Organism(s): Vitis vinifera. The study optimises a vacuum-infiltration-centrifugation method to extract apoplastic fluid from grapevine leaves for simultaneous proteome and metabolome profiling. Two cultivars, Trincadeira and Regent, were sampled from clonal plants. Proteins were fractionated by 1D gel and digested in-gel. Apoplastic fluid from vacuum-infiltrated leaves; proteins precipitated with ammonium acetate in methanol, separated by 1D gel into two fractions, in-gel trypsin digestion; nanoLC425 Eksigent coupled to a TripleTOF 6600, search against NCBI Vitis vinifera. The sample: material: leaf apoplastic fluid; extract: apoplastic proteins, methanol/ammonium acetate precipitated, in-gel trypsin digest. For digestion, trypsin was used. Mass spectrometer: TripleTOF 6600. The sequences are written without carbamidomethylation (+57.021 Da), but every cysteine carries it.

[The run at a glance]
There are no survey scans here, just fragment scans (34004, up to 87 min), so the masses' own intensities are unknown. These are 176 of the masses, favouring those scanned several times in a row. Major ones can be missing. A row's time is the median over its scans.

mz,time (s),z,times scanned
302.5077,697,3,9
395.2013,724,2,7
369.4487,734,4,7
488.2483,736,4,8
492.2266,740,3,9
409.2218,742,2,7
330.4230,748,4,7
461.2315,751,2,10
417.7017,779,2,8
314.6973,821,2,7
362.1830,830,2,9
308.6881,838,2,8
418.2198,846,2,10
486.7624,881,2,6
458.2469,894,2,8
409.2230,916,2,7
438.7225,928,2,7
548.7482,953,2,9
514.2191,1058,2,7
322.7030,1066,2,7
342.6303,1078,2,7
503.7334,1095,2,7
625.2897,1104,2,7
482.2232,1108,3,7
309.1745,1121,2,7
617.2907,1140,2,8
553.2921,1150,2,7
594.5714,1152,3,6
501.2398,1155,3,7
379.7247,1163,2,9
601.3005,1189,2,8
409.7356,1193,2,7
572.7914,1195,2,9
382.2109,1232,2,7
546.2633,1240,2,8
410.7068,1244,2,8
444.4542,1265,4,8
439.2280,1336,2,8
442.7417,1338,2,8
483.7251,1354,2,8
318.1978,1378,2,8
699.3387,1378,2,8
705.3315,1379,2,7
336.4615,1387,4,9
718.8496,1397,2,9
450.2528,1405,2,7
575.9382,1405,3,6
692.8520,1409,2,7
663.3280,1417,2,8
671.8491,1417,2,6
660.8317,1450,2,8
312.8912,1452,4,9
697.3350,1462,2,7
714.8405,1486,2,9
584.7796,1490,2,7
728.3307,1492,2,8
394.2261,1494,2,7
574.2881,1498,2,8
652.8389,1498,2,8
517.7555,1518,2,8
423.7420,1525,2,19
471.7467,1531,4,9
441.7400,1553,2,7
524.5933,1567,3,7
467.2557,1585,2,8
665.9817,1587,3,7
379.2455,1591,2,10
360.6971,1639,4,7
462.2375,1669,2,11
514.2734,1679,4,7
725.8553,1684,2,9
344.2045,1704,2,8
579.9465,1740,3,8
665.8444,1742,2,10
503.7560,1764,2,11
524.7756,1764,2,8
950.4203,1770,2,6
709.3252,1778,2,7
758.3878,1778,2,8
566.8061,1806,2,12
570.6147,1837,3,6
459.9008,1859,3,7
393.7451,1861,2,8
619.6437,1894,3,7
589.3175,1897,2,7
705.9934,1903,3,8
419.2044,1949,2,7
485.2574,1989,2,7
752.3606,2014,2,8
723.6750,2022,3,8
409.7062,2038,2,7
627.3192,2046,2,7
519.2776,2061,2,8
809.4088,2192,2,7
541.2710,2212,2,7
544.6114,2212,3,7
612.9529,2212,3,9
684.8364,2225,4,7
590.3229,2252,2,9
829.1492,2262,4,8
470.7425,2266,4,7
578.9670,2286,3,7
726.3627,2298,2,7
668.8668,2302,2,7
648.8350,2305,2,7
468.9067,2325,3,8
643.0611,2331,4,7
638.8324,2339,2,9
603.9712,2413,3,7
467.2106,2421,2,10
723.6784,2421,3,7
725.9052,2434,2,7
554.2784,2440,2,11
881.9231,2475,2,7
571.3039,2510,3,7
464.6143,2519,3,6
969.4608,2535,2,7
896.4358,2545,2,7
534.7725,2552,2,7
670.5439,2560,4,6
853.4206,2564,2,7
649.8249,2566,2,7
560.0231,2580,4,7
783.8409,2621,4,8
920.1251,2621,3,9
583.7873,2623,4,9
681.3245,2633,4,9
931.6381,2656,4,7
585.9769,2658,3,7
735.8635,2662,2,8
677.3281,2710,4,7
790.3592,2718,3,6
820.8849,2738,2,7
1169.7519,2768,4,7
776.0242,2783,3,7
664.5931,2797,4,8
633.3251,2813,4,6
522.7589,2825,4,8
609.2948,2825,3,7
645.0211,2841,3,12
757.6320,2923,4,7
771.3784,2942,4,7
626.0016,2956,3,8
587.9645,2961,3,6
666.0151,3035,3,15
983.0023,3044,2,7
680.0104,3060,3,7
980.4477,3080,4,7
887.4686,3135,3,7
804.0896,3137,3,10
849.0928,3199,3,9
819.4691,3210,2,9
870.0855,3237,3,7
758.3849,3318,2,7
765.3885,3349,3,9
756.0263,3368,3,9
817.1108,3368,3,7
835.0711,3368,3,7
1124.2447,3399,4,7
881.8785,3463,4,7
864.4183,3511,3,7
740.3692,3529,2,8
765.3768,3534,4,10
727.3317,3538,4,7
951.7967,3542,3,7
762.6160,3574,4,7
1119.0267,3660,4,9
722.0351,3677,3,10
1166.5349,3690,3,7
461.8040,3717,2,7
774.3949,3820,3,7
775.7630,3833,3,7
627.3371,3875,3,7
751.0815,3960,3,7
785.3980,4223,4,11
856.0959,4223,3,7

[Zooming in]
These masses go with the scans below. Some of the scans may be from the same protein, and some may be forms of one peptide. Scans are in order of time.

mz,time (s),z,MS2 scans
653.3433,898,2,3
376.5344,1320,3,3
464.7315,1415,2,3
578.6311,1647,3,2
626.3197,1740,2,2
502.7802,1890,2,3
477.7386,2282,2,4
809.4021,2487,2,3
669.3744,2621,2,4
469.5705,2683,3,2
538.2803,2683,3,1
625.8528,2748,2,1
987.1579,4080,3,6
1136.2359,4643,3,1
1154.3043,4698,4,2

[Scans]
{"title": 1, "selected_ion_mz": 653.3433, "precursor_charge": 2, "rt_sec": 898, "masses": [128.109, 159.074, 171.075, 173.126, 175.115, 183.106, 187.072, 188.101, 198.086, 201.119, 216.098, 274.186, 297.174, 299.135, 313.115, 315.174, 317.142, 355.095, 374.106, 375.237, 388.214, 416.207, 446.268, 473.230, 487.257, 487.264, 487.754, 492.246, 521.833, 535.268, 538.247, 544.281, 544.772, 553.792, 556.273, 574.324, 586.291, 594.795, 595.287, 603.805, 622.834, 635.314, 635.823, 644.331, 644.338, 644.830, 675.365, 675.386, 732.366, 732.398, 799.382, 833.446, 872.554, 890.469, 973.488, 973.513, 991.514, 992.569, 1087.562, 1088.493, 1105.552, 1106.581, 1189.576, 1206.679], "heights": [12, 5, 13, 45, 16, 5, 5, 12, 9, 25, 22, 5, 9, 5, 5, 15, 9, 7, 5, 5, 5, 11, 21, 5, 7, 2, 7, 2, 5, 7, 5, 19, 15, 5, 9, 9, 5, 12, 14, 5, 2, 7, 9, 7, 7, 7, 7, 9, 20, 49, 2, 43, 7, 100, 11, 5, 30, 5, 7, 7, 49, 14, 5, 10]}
ID: VTNTGTGTQATVR
ID confidence: secure, 99%
From: Wound-induced protein WIN2 (VIT_14s0081g00050, F6HVL6)
Marked peaks: 159.074 = internal-TG, 173.126 = a2, 175.115 = y1, 183.106 = b2-18, 188.101 = internal-TN-28, 198.086 = internal-TN-18, 201.119 = b2, 216.098 = internal-TN, 274.186 = y2, 299.135 = internal-TNT-18, 315.174 = b3, 317.142 = internal-TNT, 375.237 = y3, 388.214 = a4, 416.207 = b4, 446.268 = y4, 473.230 = b5, 487.257 = y10-18^2+, 487.754 = y10-17^2+, 544.281 = y11-18^2+, 544.772 = y11-17^2+, 556.273 = b6-18, 574.324 = y5, 594.795 = y12-18^2+, 595.287 = y12-17^2+, 603.805 = y12^2+, 644.338 = p-18^2+, 644.830 = p-17^2+, 675.386 = y6, 732.366 = b8, 732.398 = y7, 833.446 = y8, 890.469 = y9, 973.513 = y10-18, 991.514 = y10, 1087.562 = y11-18, 1088.493 = y11-17, 1105.552 = y11, 1189.576 = y12-17

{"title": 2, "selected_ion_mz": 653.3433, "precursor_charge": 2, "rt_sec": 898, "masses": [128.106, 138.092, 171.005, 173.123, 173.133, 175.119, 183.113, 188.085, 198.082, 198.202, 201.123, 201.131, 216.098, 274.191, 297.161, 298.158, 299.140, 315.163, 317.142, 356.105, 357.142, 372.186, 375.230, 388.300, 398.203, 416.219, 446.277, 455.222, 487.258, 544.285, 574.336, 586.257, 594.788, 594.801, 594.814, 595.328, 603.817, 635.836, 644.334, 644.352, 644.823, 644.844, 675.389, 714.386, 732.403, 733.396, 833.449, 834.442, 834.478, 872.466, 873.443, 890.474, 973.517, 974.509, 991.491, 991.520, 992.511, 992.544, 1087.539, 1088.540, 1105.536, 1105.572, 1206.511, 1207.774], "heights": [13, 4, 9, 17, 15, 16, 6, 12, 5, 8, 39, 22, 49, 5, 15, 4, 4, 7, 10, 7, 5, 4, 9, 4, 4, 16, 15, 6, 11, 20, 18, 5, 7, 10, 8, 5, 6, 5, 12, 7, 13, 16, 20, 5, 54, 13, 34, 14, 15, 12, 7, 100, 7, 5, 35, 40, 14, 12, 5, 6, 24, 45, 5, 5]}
The same precursor as scan 1 and at about the same time. Shared peaks include scan 1's y5, y6, y7, y8, y9, y10, y11 and y12^2+.
ID: VTNTGTGTQATVR
ID confidence: secure, 99%
From: Wound-induced protein WIN2 (VIT_14s0081g00050, F6HVL6)
Marked peaks: 173.133 = a2, 175.119 = y1, 183.113 = b2-18, 201.123 = b2, 216.098 = internal-TN, 274.191 = y2, 297.161 = b3-18, 298.158 = b3-18 iso1, 299.140 = internal-TNT-18, 315.163 = b3, 317.142 = internal-TNT, 375.230 = y3, 398.203 = b4-18, 416.219 = b4, 446.277 = y4, 455.222 = b5-18, 487.258 = y10-18^2+, 544.285 = y11-18^2+, 574.336 = y5, 594.801 = y12-18^2+, 603.817 = y12^2+, 644.334 = p-18^2+, 644.823 = p-17^2+, 644.844 = p-18^2+ iso1, 675.389 = y6, 714.386 = y7-18, 732.403 = y7, 733.396 = y7 iso1, 833.449 = y8, 834.442 = y8 iso1, 872.466 = y9-18, 873.443 = y9-17, 890.474 = y9, 973.517 = y10-18, 974.509 = y10-17, 991.520 = y10, 992.511 = y10 iso1, 1087.539 = y11-18, 1088.540 = y11-17, 1105.572 = y11

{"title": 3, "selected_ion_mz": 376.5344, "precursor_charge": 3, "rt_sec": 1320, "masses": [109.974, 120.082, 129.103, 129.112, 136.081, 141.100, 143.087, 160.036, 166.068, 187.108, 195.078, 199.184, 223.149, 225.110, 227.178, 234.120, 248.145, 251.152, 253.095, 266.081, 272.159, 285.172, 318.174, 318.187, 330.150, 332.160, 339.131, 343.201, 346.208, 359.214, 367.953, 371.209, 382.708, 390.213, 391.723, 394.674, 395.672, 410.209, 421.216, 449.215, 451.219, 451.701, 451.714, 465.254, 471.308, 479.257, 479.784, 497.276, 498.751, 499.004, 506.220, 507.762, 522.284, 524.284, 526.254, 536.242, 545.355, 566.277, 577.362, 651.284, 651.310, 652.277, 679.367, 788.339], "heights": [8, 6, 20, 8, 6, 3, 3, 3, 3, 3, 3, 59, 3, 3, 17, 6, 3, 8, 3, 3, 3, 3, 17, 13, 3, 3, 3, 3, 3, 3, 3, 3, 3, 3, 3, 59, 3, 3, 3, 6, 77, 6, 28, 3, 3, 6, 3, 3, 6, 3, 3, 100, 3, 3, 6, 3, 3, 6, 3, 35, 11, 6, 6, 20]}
ID: ILLHDSMGGGK
ID confidence: secure, 99%
From: GH10 domain-containing protein (VIT_18s0001g08370, F6H158)
Marked peaks: 129.103 = y1-18, 187.108 = y2-17, 199.184 = a2, 225.110 = y5^2+, 227.178 = b2, 251.152 = internal-LH, 253.095 = internal-HD, 318.174 = y4, 394.674 = y8^2+, 449.215 = y5, 451.219 = y9^2+, 451.714 = y9^2+ iso1, 479.257 = internal-LLHD, 498.751 = y10-18^2+, 507.762 = y10^2+, 536.242 = y6, 651.284 = y7, 652.277 = y7 iso1, 679.367 = b6, 788.339 = y8

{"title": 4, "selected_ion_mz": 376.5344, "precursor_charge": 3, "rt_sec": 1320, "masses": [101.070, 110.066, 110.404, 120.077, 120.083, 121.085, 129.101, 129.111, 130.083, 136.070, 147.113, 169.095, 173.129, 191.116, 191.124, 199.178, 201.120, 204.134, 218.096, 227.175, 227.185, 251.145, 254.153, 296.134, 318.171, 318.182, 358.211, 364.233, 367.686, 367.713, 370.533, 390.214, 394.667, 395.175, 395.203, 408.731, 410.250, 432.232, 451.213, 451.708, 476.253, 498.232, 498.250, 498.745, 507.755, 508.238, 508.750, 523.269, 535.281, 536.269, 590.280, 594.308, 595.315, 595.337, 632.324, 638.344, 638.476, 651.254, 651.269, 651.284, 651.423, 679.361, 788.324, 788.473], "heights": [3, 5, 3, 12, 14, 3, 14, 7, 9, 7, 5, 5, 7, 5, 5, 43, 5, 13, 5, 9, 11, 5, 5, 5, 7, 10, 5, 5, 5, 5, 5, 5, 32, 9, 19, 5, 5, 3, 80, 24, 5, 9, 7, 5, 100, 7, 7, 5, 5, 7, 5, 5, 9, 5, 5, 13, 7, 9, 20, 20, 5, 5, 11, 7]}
Same precursor as scan 3 and at about the same time. Recurring here: that scan's b2, b6, y4, y7, y8, y8^2+, y9^2+ and y10^2+.
ID: ILLHDSMGGGK
ID confidence: secure, 99%
From: GH10 domain-containing protein (VIT_18s0001g08370, F6H158)
Marked peaks: 129.101 = y1-18, 130.083 = y1-17, 147.113 = y1, 199.178 = a2, 204.134 = y2, 227.175 = b2, 251.145 = internal-LH, 318.182 = y4, 364.233 = internal-LLH, 370.533 = p-18^3+, 394.667 = y8^2+, 395.175 = y8^2+ iso1, 451.213 = y9^2+, 451.708 = y9^2+ iso1, 498.745 = y10-18^2+, 507.755 = y10^2+, 536.269 = y6, 651.284 = y7, 679.361 = b6, 788.324 = y8

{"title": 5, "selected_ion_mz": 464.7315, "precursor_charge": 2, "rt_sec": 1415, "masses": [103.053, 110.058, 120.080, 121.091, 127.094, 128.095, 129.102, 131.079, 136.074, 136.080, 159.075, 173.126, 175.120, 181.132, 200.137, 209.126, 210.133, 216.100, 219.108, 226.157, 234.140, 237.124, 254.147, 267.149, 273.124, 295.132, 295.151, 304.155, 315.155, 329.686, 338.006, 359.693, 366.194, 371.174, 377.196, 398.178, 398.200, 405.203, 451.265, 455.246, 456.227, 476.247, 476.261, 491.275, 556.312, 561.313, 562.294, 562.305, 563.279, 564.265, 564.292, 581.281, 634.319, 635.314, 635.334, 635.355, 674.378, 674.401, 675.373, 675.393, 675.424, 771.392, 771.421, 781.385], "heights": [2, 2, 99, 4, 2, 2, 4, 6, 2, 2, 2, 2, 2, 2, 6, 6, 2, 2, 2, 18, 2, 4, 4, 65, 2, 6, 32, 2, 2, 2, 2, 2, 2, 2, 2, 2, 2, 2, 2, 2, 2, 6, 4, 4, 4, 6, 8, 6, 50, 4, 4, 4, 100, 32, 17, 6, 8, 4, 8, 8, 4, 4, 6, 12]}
ID: FFASATER
ID confidence: secure, 99%
From: GH10 domain-containing protein (VIT_18s0001g08370, F6H158)
Marked peaks: 120.080 = imm(F), 131.079 = internal-AS-28, 159.075 = internal-AS, 175.120 = y1, 267.149 = a2, 295.151 = b2, 304.155 = y2, 405.203 = y3, 456.227 = p-17^2+, 476.247 = y4, 563.279 = y5, 564.292 = y5 iso1, 634.319 = y6, 635.314 = y6 iso1, 781.385 = y7

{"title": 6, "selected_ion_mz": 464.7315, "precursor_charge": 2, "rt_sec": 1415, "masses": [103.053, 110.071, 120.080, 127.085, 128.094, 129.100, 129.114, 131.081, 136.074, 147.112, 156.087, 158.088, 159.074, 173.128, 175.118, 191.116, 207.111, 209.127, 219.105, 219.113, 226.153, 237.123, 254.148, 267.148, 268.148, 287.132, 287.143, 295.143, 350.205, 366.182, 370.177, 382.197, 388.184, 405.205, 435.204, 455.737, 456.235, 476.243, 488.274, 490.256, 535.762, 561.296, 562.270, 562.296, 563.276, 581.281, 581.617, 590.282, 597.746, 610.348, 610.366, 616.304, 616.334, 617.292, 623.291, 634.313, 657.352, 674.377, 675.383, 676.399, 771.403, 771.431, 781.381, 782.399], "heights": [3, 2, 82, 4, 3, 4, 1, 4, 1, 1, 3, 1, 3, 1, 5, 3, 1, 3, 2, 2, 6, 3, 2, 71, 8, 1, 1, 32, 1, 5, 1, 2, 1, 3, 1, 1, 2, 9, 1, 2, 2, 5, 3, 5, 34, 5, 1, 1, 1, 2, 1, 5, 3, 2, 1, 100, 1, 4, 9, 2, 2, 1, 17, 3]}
Same precursor as scan 5 and at about the same time. Recurring here: scan 5's b2, y1, y3, y4, y5, y6 and y7.
ID: FFASATER
ID confidence: secure, 99%
From: GH10 domain-containing protein (VIT_18s0001g08370, F6H158)
Marked peaks: 120.080 = imm(F), 129.114 = imm(R), 131.081 = internal-AS-28, 159.074 = internal-AS, 175.118 = y1, 191.116 = internal-FA-28, 219.113 = internal-FA, 267.148 = a2, 268.148 = a2 iso1, 287.132 = y2-17, 295.143 = b2, 366.182 = b3, 388.184 = y3-17, 405.205 = y3, 435.204 = b4-18, 476.243 = y4, 563.276 = y5, 616.304 = y6-18, 617.292 = y6-17, 634.313 = y6, 781.381 = y7

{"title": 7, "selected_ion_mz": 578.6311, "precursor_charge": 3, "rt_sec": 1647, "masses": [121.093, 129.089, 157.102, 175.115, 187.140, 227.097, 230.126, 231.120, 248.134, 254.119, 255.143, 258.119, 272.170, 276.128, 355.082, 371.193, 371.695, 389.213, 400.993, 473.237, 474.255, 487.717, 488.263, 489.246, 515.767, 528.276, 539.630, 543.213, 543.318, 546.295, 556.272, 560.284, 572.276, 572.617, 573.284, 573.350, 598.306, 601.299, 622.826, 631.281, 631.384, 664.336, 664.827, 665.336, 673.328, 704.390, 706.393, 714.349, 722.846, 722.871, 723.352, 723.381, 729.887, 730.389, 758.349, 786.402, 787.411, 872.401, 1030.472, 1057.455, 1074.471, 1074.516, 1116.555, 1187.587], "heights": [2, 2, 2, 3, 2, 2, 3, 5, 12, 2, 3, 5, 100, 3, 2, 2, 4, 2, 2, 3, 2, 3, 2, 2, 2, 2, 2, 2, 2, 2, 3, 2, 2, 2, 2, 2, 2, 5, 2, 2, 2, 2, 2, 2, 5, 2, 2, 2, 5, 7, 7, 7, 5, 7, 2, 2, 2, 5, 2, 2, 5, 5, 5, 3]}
ID: QFLTTNKDGQITDPR
ID confidence: secure, 99%
From: Polyamine oxidase (PAO_4, A0A438EHX9)
Marked peaks: 175.115 = y1, 248.134 = a2, 255.143 = y2-17, 258.119 = b2-18, 272.170 = y2, 276.128 = b2, 371.193 = b3-18, 389.213 = b3, 473.237 = b4-17, 488.263 = y4, 572.276 = y10^2+, 572.617 = p-18^3+, 573.284 = b5-18, 622.826 = y11^2+, 664.336 = y12-18^2+, 664.827 = y12-17^2+, 665.336 = b12-18^2+, 673.328 = y12^2+, 722.846 = b13-18^2+, 723.352 = b13-17^2+, 729.887 = y13^2+, 730.389 = y13^2+ iso1, 786.402 = y7, 787.411 = y7 iso1, 1116.555 = b10-17

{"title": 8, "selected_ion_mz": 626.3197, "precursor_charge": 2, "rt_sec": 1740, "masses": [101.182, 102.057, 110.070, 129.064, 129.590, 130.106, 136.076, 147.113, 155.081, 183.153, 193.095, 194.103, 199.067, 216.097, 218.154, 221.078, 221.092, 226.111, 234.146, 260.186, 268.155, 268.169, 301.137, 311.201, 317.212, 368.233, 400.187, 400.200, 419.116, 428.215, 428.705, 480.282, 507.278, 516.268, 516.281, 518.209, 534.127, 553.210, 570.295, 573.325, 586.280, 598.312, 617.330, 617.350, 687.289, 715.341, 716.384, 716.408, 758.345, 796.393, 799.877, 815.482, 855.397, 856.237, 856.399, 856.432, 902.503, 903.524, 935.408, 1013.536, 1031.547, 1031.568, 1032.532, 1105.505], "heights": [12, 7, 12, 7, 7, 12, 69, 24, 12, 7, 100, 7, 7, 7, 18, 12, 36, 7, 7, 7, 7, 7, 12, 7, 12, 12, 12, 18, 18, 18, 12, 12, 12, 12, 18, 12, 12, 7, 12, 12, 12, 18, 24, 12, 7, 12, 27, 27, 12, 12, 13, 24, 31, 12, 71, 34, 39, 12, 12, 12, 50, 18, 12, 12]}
ID: GYESVVHYVAK
ID confidence: secure, 99%
From: Polyamine oxidase (PAO_4, A0A438EHX9)
Marked peaks: 102.057 = imm(E), 110.070 = imm(H), 136.076 = imm(Y), 147.113 = y1, 193.095 = a2, 218.154 = y2, 221.092 = b2, 317.212 = y3, 400.200 = internal-VHY, 480.282 = y4, 507.278 = y9-18^2+, 516.281 = y9^2+, 518.209 = b5-18, 617.330 = p-18^2+, 617.350 = y5, 716.408 = y6, 815.482 = y7, 902.503 = y8, 935.408 = b8, 1013.536 = y9-18, 1031.547 = y9, 1105.505 = b10

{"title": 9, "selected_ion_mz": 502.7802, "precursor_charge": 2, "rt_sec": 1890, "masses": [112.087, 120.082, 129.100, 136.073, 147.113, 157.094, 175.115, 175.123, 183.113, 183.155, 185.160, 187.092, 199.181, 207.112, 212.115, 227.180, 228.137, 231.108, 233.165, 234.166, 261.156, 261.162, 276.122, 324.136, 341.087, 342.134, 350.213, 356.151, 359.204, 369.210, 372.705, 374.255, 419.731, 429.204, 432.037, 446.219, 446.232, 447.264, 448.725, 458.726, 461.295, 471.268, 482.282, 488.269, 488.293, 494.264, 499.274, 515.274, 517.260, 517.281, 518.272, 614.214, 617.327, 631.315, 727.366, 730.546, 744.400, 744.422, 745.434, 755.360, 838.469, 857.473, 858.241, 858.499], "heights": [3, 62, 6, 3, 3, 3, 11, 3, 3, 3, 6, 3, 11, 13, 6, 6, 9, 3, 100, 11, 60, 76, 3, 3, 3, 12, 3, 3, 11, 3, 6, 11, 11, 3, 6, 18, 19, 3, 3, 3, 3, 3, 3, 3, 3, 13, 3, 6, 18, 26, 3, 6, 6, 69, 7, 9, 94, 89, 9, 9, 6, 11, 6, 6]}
ID: FLLNASPSR
ID confidence: secure, 99%
From: GH10 domain-containing protein (VIT_18s0001g08370, F6H158)
Marked peaks: 112.087 = imm(R-17), 120.082 = imm(F), 175.115 = y1, 199.181 = internal-LL-28, 227.180 = internal-LL, 228.137 = internal-LN, 233.165 = a2, 234.166 = a2 iso1, 261.162 = b2, 359.204 = y3, 372.705 = y7^2+, 374.255 = b3, 429.204 = y4-17, 446.232 = y4, 471.268 = b4-17, 488.293 = b4, 494.264 = p-17^2+, 499.274 = y5-18, 517.281 = y5, 631.315 = y6, 727.366 = y7-17, 744.400 = y7, 857.473 = y8

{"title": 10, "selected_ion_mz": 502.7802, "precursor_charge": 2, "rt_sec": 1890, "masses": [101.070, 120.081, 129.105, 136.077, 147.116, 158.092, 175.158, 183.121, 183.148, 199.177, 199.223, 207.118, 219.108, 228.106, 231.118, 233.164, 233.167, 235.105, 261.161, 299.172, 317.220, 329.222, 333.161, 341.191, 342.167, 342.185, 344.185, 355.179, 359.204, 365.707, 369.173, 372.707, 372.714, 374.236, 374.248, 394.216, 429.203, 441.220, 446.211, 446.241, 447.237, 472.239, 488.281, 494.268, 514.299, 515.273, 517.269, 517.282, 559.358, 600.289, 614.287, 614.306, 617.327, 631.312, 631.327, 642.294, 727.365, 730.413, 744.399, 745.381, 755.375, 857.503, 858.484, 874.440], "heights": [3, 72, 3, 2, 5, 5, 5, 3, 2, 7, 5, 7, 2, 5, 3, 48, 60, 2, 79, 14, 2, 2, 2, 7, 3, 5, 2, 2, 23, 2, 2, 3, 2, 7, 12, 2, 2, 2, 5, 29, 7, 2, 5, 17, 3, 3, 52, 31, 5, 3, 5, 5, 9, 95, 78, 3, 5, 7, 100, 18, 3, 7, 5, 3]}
Same precursor as scan 9 and at about the same time. The peaks in common include that scan's b3, b4, y3, y4, y5, y6, y7 and y7^2+.
ID: FLLNASPSR
ID confidence: secure, 99%
From: GH10 domain-containing protein (VIT_18s0001g08370, F6H158)
Marked peaks: 120.081 = imm(F), 158.092 = y1-17, 233.164 = a2, 261.161 = b2, 299.172 = internal-LNA, 341.191 = y3-18, 342.185 = y3-17, 359.204 = y3, 372.707 = y7^2+, 374.248 = b3, 429.203 = y4-17, 446.241 = y4, 447.237 = y4 iso1, 488.281 = b4, 494.268 = p-17^2+, 517.269 = y5, 614.287 = y6-17, 631.312 = y6, 727.365 = y7-17, 744.399 = y7, 857.503 = y8

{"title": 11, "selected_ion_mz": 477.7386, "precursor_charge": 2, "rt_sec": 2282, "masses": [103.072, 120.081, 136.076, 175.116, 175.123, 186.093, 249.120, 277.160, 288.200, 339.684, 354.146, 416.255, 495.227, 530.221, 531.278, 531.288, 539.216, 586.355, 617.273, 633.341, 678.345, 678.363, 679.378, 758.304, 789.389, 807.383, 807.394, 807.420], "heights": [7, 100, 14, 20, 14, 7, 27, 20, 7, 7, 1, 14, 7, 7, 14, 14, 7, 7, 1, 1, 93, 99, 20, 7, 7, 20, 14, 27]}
ID: FEFDQIR
ID confidence: secure, 98%
From: Polyamine oxidase (PAO_4, A0A438EHX9)
Marked peaks: 120.081 = imm(F), 175.116 = y1, 249.120 = a2, 288.200 = y2, 339.684 = y5^2+, 416.255 = y3, 531.288 = y4, 539.216 = b4, 678.363 = y5, 789.389 = y6-18, 807.394 = y6

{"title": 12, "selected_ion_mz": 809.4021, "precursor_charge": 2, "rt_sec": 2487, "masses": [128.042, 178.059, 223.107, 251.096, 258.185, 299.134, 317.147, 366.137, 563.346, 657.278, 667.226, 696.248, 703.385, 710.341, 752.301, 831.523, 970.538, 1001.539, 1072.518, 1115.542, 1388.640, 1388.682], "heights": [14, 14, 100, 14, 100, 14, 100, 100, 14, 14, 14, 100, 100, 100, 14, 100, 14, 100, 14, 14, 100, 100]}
ID: TQSWNGIQQEITGR
ID confidence: probable, 90%
From: GH10 domain-containing protein (VIT_18s0001g08370, F6H158)
Marked peaks: 299.134 = b3-18, 317.147 = b3, 657.278 = b6-17, 703.385 = y6, 1001.539 = y9, 1115.542 = y10, 1388.682 = y12

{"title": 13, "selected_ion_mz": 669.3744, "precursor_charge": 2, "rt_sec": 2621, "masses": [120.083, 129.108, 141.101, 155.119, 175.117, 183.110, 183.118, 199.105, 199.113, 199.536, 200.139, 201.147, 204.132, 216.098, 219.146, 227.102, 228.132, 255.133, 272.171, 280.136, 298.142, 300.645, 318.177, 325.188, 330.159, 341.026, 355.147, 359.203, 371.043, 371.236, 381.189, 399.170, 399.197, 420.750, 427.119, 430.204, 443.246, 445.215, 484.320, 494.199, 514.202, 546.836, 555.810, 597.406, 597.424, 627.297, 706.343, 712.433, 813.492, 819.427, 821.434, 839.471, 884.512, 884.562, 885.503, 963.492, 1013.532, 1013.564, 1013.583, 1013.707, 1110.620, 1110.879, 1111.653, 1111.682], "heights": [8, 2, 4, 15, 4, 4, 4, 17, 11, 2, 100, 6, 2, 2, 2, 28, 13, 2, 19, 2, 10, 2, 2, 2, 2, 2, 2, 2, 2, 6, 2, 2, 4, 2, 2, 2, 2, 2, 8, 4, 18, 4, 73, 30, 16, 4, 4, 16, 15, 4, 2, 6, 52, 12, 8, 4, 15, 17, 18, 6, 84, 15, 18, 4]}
ID: NIPEATDILVPR
ID confidence: secure, 99%
From: Polyamine oxidase (PAO_4, A0A438EHX9)
Marked peaks: 175.117 = y1, 199.105 = internal-PE-28, 200.139 = a2, 227.102 = internal-PE, 228.132 = b2, 272.171 = y2, 298.142 = internal-PEA, 325.188 = b3, 330.159 = internal-TDI, 371.236 = y3, 443.246 = internal-TDIL, 484.320 = y4, 555.810 = y10^2+, 597.406 = y5, 627.297 = internal-PEATDI, 712.433 = y6, 813.492 = y7, 884.512 = y8, 885.503 = y8 iso1, 1013.564 = y9, 1110.620 = y10

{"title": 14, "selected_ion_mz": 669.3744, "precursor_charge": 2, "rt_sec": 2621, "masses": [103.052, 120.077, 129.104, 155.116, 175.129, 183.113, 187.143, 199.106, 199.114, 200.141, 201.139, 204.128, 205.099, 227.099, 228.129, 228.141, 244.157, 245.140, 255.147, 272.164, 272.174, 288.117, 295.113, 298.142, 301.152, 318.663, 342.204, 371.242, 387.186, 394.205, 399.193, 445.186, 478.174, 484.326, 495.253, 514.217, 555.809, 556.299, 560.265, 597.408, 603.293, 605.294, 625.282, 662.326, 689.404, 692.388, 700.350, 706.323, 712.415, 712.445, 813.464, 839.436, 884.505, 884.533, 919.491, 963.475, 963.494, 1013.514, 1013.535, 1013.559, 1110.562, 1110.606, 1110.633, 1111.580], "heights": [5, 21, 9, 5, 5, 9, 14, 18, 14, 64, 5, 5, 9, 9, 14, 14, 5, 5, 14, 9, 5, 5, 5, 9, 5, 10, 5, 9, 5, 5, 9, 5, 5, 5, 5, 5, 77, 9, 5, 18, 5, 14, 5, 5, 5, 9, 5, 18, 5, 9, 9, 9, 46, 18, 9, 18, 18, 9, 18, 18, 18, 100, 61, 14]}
Same precursor as scan 13 and at about the same time. The peaks in common include scan 13's y2, y3, y4, y5, y6, y9, y10 and y10^2+.
ID: NIPEATDILVPR
ID confidence: secure, 99%
From: Polyamine oxidase (PAO_4, A0A438EHX9)
Marked peaks: 200.141 = a2, 228.129 = b2, 255.147 = y2-17, 272.174 = y2, 288.117 = internal-ATD, 298.142 = internal-PEA, 342.204 = internal-DIL, 371.242 = y3, 399.193 = internal-PEAT, 484.326 = y4, 514.217 = internal-PEATD, 555.809 = y10^2+, 597.408 = y5, 712.445 = y6, 813.464 = y7, 884.533 = y8, 1013.559 = y9, 1110.606 = y10

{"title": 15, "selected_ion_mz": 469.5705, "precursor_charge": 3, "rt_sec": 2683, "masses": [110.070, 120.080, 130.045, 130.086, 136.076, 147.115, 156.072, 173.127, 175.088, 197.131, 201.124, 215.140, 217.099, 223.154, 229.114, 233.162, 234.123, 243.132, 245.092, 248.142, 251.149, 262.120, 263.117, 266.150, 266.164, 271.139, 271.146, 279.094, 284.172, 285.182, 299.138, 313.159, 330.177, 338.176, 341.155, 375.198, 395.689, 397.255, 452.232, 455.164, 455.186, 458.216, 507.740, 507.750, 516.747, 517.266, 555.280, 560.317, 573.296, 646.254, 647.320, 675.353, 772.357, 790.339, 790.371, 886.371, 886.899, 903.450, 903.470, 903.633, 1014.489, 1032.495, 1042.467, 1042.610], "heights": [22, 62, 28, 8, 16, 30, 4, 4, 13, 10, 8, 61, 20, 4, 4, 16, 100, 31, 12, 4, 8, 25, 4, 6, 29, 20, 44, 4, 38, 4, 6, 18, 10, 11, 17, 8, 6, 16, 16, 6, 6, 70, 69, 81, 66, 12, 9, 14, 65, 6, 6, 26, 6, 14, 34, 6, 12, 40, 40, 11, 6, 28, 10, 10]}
ID: NFIELDDYIHK
ID confidence: secure, 99%
From: Bet v I/Major latex protein domain-containing protein (VitviT2T_000791, A0ABY9BDK5)
Marked peaks: 110.070 = imm(H), 120.080 = imm(F), 130.086 = y1-17, 136.076 = imm(Y), 147.115 = y1, 201.124 = internal-LD-28, 215.140 = internal-IE-28, 223.154 = internal-IH-28, 229.114 = internal-LD, 234.123 = a2, 243.132 = internal-IE, 245.092 = b2-17, 251.149 = internal-IH, 262.120 = b2, 266.164 = y2-18, 279.094 = internal-DY, 284.172 = y2, 338.176 = y5^2+, 375.198 = b3, 395.689 = y6^2+, 397.255 = y3, 452.232 = y7^2+, 507.750 = y8-18^2+, 516.747 = y8^2+, 560.317 = y4, 573.296 = y9^2+, 675.353 = y5, 772.357 = y6-18, 790.371 = y6, 903.450 = y7, 1014.489 = y8-18, 1032.495 = y8

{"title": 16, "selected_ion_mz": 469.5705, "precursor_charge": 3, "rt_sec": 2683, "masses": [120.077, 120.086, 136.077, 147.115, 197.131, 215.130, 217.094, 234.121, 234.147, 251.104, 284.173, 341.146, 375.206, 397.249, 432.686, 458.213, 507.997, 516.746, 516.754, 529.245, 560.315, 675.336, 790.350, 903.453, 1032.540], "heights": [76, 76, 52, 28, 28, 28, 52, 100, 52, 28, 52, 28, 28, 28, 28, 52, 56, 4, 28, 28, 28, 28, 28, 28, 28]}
Same precursor as scan 15 and at about the same time. The peaks in common include that scan's b3, y1, y2, y3, y4, y7 and y8^2+.
ID: NFIELDDYIHK
ID confidence: secure, 99%
From: Bet v I/Major latex protein domain-containing protein (VitviT2T_000791, A0ABY9BDK5)
Marked peaks: 136.077 = imm(Y), 147.115 = y1, 234.121 = a2, 284.173 = y2, 375.206 = b3, 397.249 = y3, 516.754 = y8^2+, 529.245 = internal-DYIH, 560.315 = y4, 675.336 = y5, 790.350 = y6, 903.453 = y7, 1032.540 = y8

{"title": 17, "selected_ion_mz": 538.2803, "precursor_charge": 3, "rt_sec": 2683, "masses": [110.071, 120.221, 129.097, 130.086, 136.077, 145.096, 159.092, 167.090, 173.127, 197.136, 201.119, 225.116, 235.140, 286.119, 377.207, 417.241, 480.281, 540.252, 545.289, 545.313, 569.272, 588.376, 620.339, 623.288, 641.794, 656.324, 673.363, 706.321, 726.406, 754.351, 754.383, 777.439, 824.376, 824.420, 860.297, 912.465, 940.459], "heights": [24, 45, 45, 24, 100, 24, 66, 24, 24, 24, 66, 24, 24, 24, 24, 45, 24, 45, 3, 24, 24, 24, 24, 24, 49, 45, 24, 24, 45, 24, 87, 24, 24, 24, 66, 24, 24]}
ID: RGYYTIWQQLER
ID confidence: probable, 95%
From: Polyamine oxidase (PAO_4, A0A438EHX9)
Marked peaks: 136.077 = imm(Y), 159.092 = imm(W), 417.241 = y3, 540.252 = b4, 545.313 = y4, 623.288 = b5-18, 656.324 = y5-17, 673.363 = y5, 754.383 = b6, 912.465 = a7, 940.459 = b7

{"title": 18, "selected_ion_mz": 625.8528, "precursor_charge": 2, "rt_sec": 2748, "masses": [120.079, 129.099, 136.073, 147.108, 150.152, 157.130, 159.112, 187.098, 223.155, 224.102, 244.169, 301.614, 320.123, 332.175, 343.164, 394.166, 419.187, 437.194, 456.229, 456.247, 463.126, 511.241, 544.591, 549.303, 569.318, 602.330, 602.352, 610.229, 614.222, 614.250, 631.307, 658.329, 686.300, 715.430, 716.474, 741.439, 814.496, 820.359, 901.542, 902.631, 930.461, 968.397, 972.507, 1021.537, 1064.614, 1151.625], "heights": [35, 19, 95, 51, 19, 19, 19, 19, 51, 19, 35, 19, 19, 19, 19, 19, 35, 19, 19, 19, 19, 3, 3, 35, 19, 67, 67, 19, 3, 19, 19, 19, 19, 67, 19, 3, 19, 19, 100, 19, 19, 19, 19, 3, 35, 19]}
ID: VSYSVIGGDLLK
ID confidence: secure, 99%
From: Bet v I/Major latex protein domain-containing protein (VitviT2T_000791, A0ABY9BDK5)
Marked peaks: 129.099 = y1-18, 136.073 = imm(Y), 147.108 = y1, 159.112 = a2, 343.164 = internal-IGGD, 419.187 = b4-18, 437.194 = b4, 602.352 = y6, 715.430 = y7, 814.496 = y8, 901.542 = y9, 1064.614 = y10, 1151.625 = y11

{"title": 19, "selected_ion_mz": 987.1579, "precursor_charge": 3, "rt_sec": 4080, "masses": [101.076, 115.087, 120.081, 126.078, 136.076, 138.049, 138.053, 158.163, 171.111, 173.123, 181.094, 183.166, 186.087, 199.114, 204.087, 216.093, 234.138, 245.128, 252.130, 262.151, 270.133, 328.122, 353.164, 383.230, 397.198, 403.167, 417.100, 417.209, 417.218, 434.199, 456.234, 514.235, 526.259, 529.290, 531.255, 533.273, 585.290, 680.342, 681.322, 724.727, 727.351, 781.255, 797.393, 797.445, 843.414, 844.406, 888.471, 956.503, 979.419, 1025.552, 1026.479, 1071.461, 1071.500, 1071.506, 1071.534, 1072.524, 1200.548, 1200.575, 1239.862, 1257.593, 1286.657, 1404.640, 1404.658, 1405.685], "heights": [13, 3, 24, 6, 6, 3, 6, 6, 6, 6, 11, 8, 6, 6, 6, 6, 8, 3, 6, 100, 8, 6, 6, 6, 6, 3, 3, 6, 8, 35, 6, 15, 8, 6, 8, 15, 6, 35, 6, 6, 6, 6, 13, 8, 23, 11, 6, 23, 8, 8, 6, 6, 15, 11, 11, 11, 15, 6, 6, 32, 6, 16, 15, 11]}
ID: VTSLQNTAPLPTFANFGEDLYFVGDSR
ID confidence: probable, 90%
From: Polyamine oxidase (PAO_4, A0A438EHX9)
Marked peaks: 120.081 = imm(F), 136.076 = imm(Y), 173.123 = a2, 186.087 = internal-AN, 245.128 = y2-17, 262.151 = y2, 383.230 = b4-18, 417.209 = internal-PTFA, 434.199 = y4, 529.290 = b5, 531.255 = internal-PTFAN, 533.273 = y5, 680.342 = y6, 727.351 = b7-17, 797.393 = b8-18, 843.414 = y7, 844.406 = y7 iso1, 956.503 = y8, 1025.552 = b10, 1071.506 = y9, 1072.524 = y9 iso1, 1200.548 = y10, 1257.593 = y11, 1404.640 = y12

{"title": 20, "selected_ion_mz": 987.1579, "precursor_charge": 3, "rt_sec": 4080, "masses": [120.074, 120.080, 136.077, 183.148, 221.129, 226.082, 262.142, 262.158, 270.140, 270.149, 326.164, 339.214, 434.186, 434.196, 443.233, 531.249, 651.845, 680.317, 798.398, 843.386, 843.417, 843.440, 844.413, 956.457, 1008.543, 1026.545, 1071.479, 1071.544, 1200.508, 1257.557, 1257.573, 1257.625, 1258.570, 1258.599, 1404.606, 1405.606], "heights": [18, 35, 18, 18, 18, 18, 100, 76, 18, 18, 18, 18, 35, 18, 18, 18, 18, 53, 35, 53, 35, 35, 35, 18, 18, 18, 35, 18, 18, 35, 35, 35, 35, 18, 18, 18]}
Same precursor as scan 19 and at about the same time. Shared peaks include scan 19's y2, y4 and y11.
ID: VTSLQNTAPLPTFANFGEDLYFVGDSR
ID confidence: probable, 90%
From: Polyamine oxidase (PAO_4, A0A438EHX9)
Marked peaks: 120.080 = imm(F), 136.077 = imm(Y), 262.158 = y2, 270.140 = internal-TAP, 270.149 = b3-18, 434.196 = y4, 531.249 = internal-PTFAN, 680.317 = y6, 798.398 = b8-17, 843.386 = y7, 956.457 = y8, 1008.543 = b10-17, 1071.479 = y9, 1200.508 = y10, 1257.573 = y11, 1258.570 = y11 iso1, 1404.606 = y12, 1405.606 = y12 iso1

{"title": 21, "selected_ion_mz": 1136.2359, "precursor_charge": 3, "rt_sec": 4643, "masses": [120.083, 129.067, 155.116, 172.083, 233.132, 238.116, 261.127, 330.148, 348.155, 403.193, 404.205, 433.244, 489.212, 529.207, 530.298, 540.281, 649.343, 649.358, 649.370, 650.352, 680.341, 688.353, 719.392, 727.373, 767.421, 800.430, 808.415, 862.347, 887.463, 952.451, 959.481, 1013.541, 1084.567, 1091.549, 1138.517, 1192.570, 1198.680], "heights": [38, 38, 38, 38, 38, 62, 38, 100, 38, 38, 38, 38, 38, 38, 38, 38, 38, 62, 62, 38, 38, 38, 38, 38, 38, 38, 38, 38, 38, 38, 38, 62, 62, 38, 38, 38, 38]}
ID: none found

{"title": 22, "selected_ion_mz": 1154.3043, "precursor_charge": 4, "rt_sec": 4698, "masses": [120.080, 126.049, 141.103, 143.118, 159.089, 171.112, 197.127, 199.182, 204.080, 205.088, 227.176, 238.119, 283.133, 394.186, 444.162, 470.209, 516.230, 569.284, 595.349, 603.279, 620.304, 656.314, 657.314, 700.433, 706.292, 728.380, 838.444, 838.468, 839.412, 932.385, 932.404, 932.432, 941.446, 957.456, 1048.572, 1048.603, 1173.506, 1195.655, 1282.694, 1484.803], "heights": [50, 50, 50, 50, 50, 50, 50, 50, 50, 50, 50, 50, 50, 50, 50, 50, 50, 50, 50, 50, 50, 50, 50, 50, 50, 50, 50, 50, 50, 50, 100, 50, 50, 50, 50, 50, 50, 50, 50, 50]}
ID: unknown

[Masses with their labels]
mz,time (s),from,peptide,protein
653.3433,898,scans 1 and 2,VTNTGTGTQATVR,Wound-induced protein WIN2 (F6HVL6)
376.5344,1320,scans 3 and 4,ILLHDSMGGGK,GH10 domain-containing protein (F6H158)
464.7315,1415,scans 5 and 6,FFASATER,GH10 domain-containing protein (F6H158)
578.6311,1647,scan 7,QFLTTNKDGQITDPR,Polyamine oxidase (A0A438EHX9)
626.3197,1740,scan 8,GYESVVHYVAK,Polyamine oxidase (A0A438EHX9)
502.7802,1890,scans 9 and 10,FLLNASPSR,GH10 domain-containing protein (F6H158)
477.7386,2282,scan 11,FEFDQIR,Polyamine oxidase (A0A438EHX9)
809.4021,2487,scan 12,TQSWNGIQQEITGR,GH10 domain-containing protein (F6H158)
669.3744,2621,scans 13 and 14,NIPEATDILVPR,Polyamine oxidase (A0A438EHX9)
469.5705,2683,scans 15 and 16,NFIELDDYIHK,Bet v I/Major latex protein domain-containing protein (A0ABY9BDK5)
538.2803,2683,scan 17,RGYYTIWQQLER,Polyamine oxidase (A0A438EHX9)
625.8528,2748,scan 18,VSYSVIGGDLLK,Bet v I/Major latex protein domain-containing protein (A0ABY9BDK5)
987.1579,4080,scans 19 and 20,VTSLQNTAPLPTFANFGEDLYFVGDSR,Polyamine oxidase (A0A438EHX9)
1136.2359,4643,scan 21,no label,-
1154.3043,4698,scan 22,no label,-

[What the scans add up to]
- Scans 3, 4, 5, 6, 9, 10 and 12: 4 peptides of GH10 domain-containing protein (VIT_18s0001g08370, F6H158). These scans cover residues 254-264, 272-293 and 353-361 of its 947 residues.
- Scans 7, 8, 11, 13, 14, 17, 19 and 20: 6 peptides of Polyamine oxidase (PAO_4, A0A438EHX9). These scans cover residues 202-254, 350-361, 404-415 and 436-442 of its 495 residues.
- Scans 15, 16 and 18: 2 peptides of Bet v I/Major latex protein domain-containing protein (VitviT2T_000791, A0ABY9BDK5). These scans cover residues 82-93 and 139-149 of its 153 residues.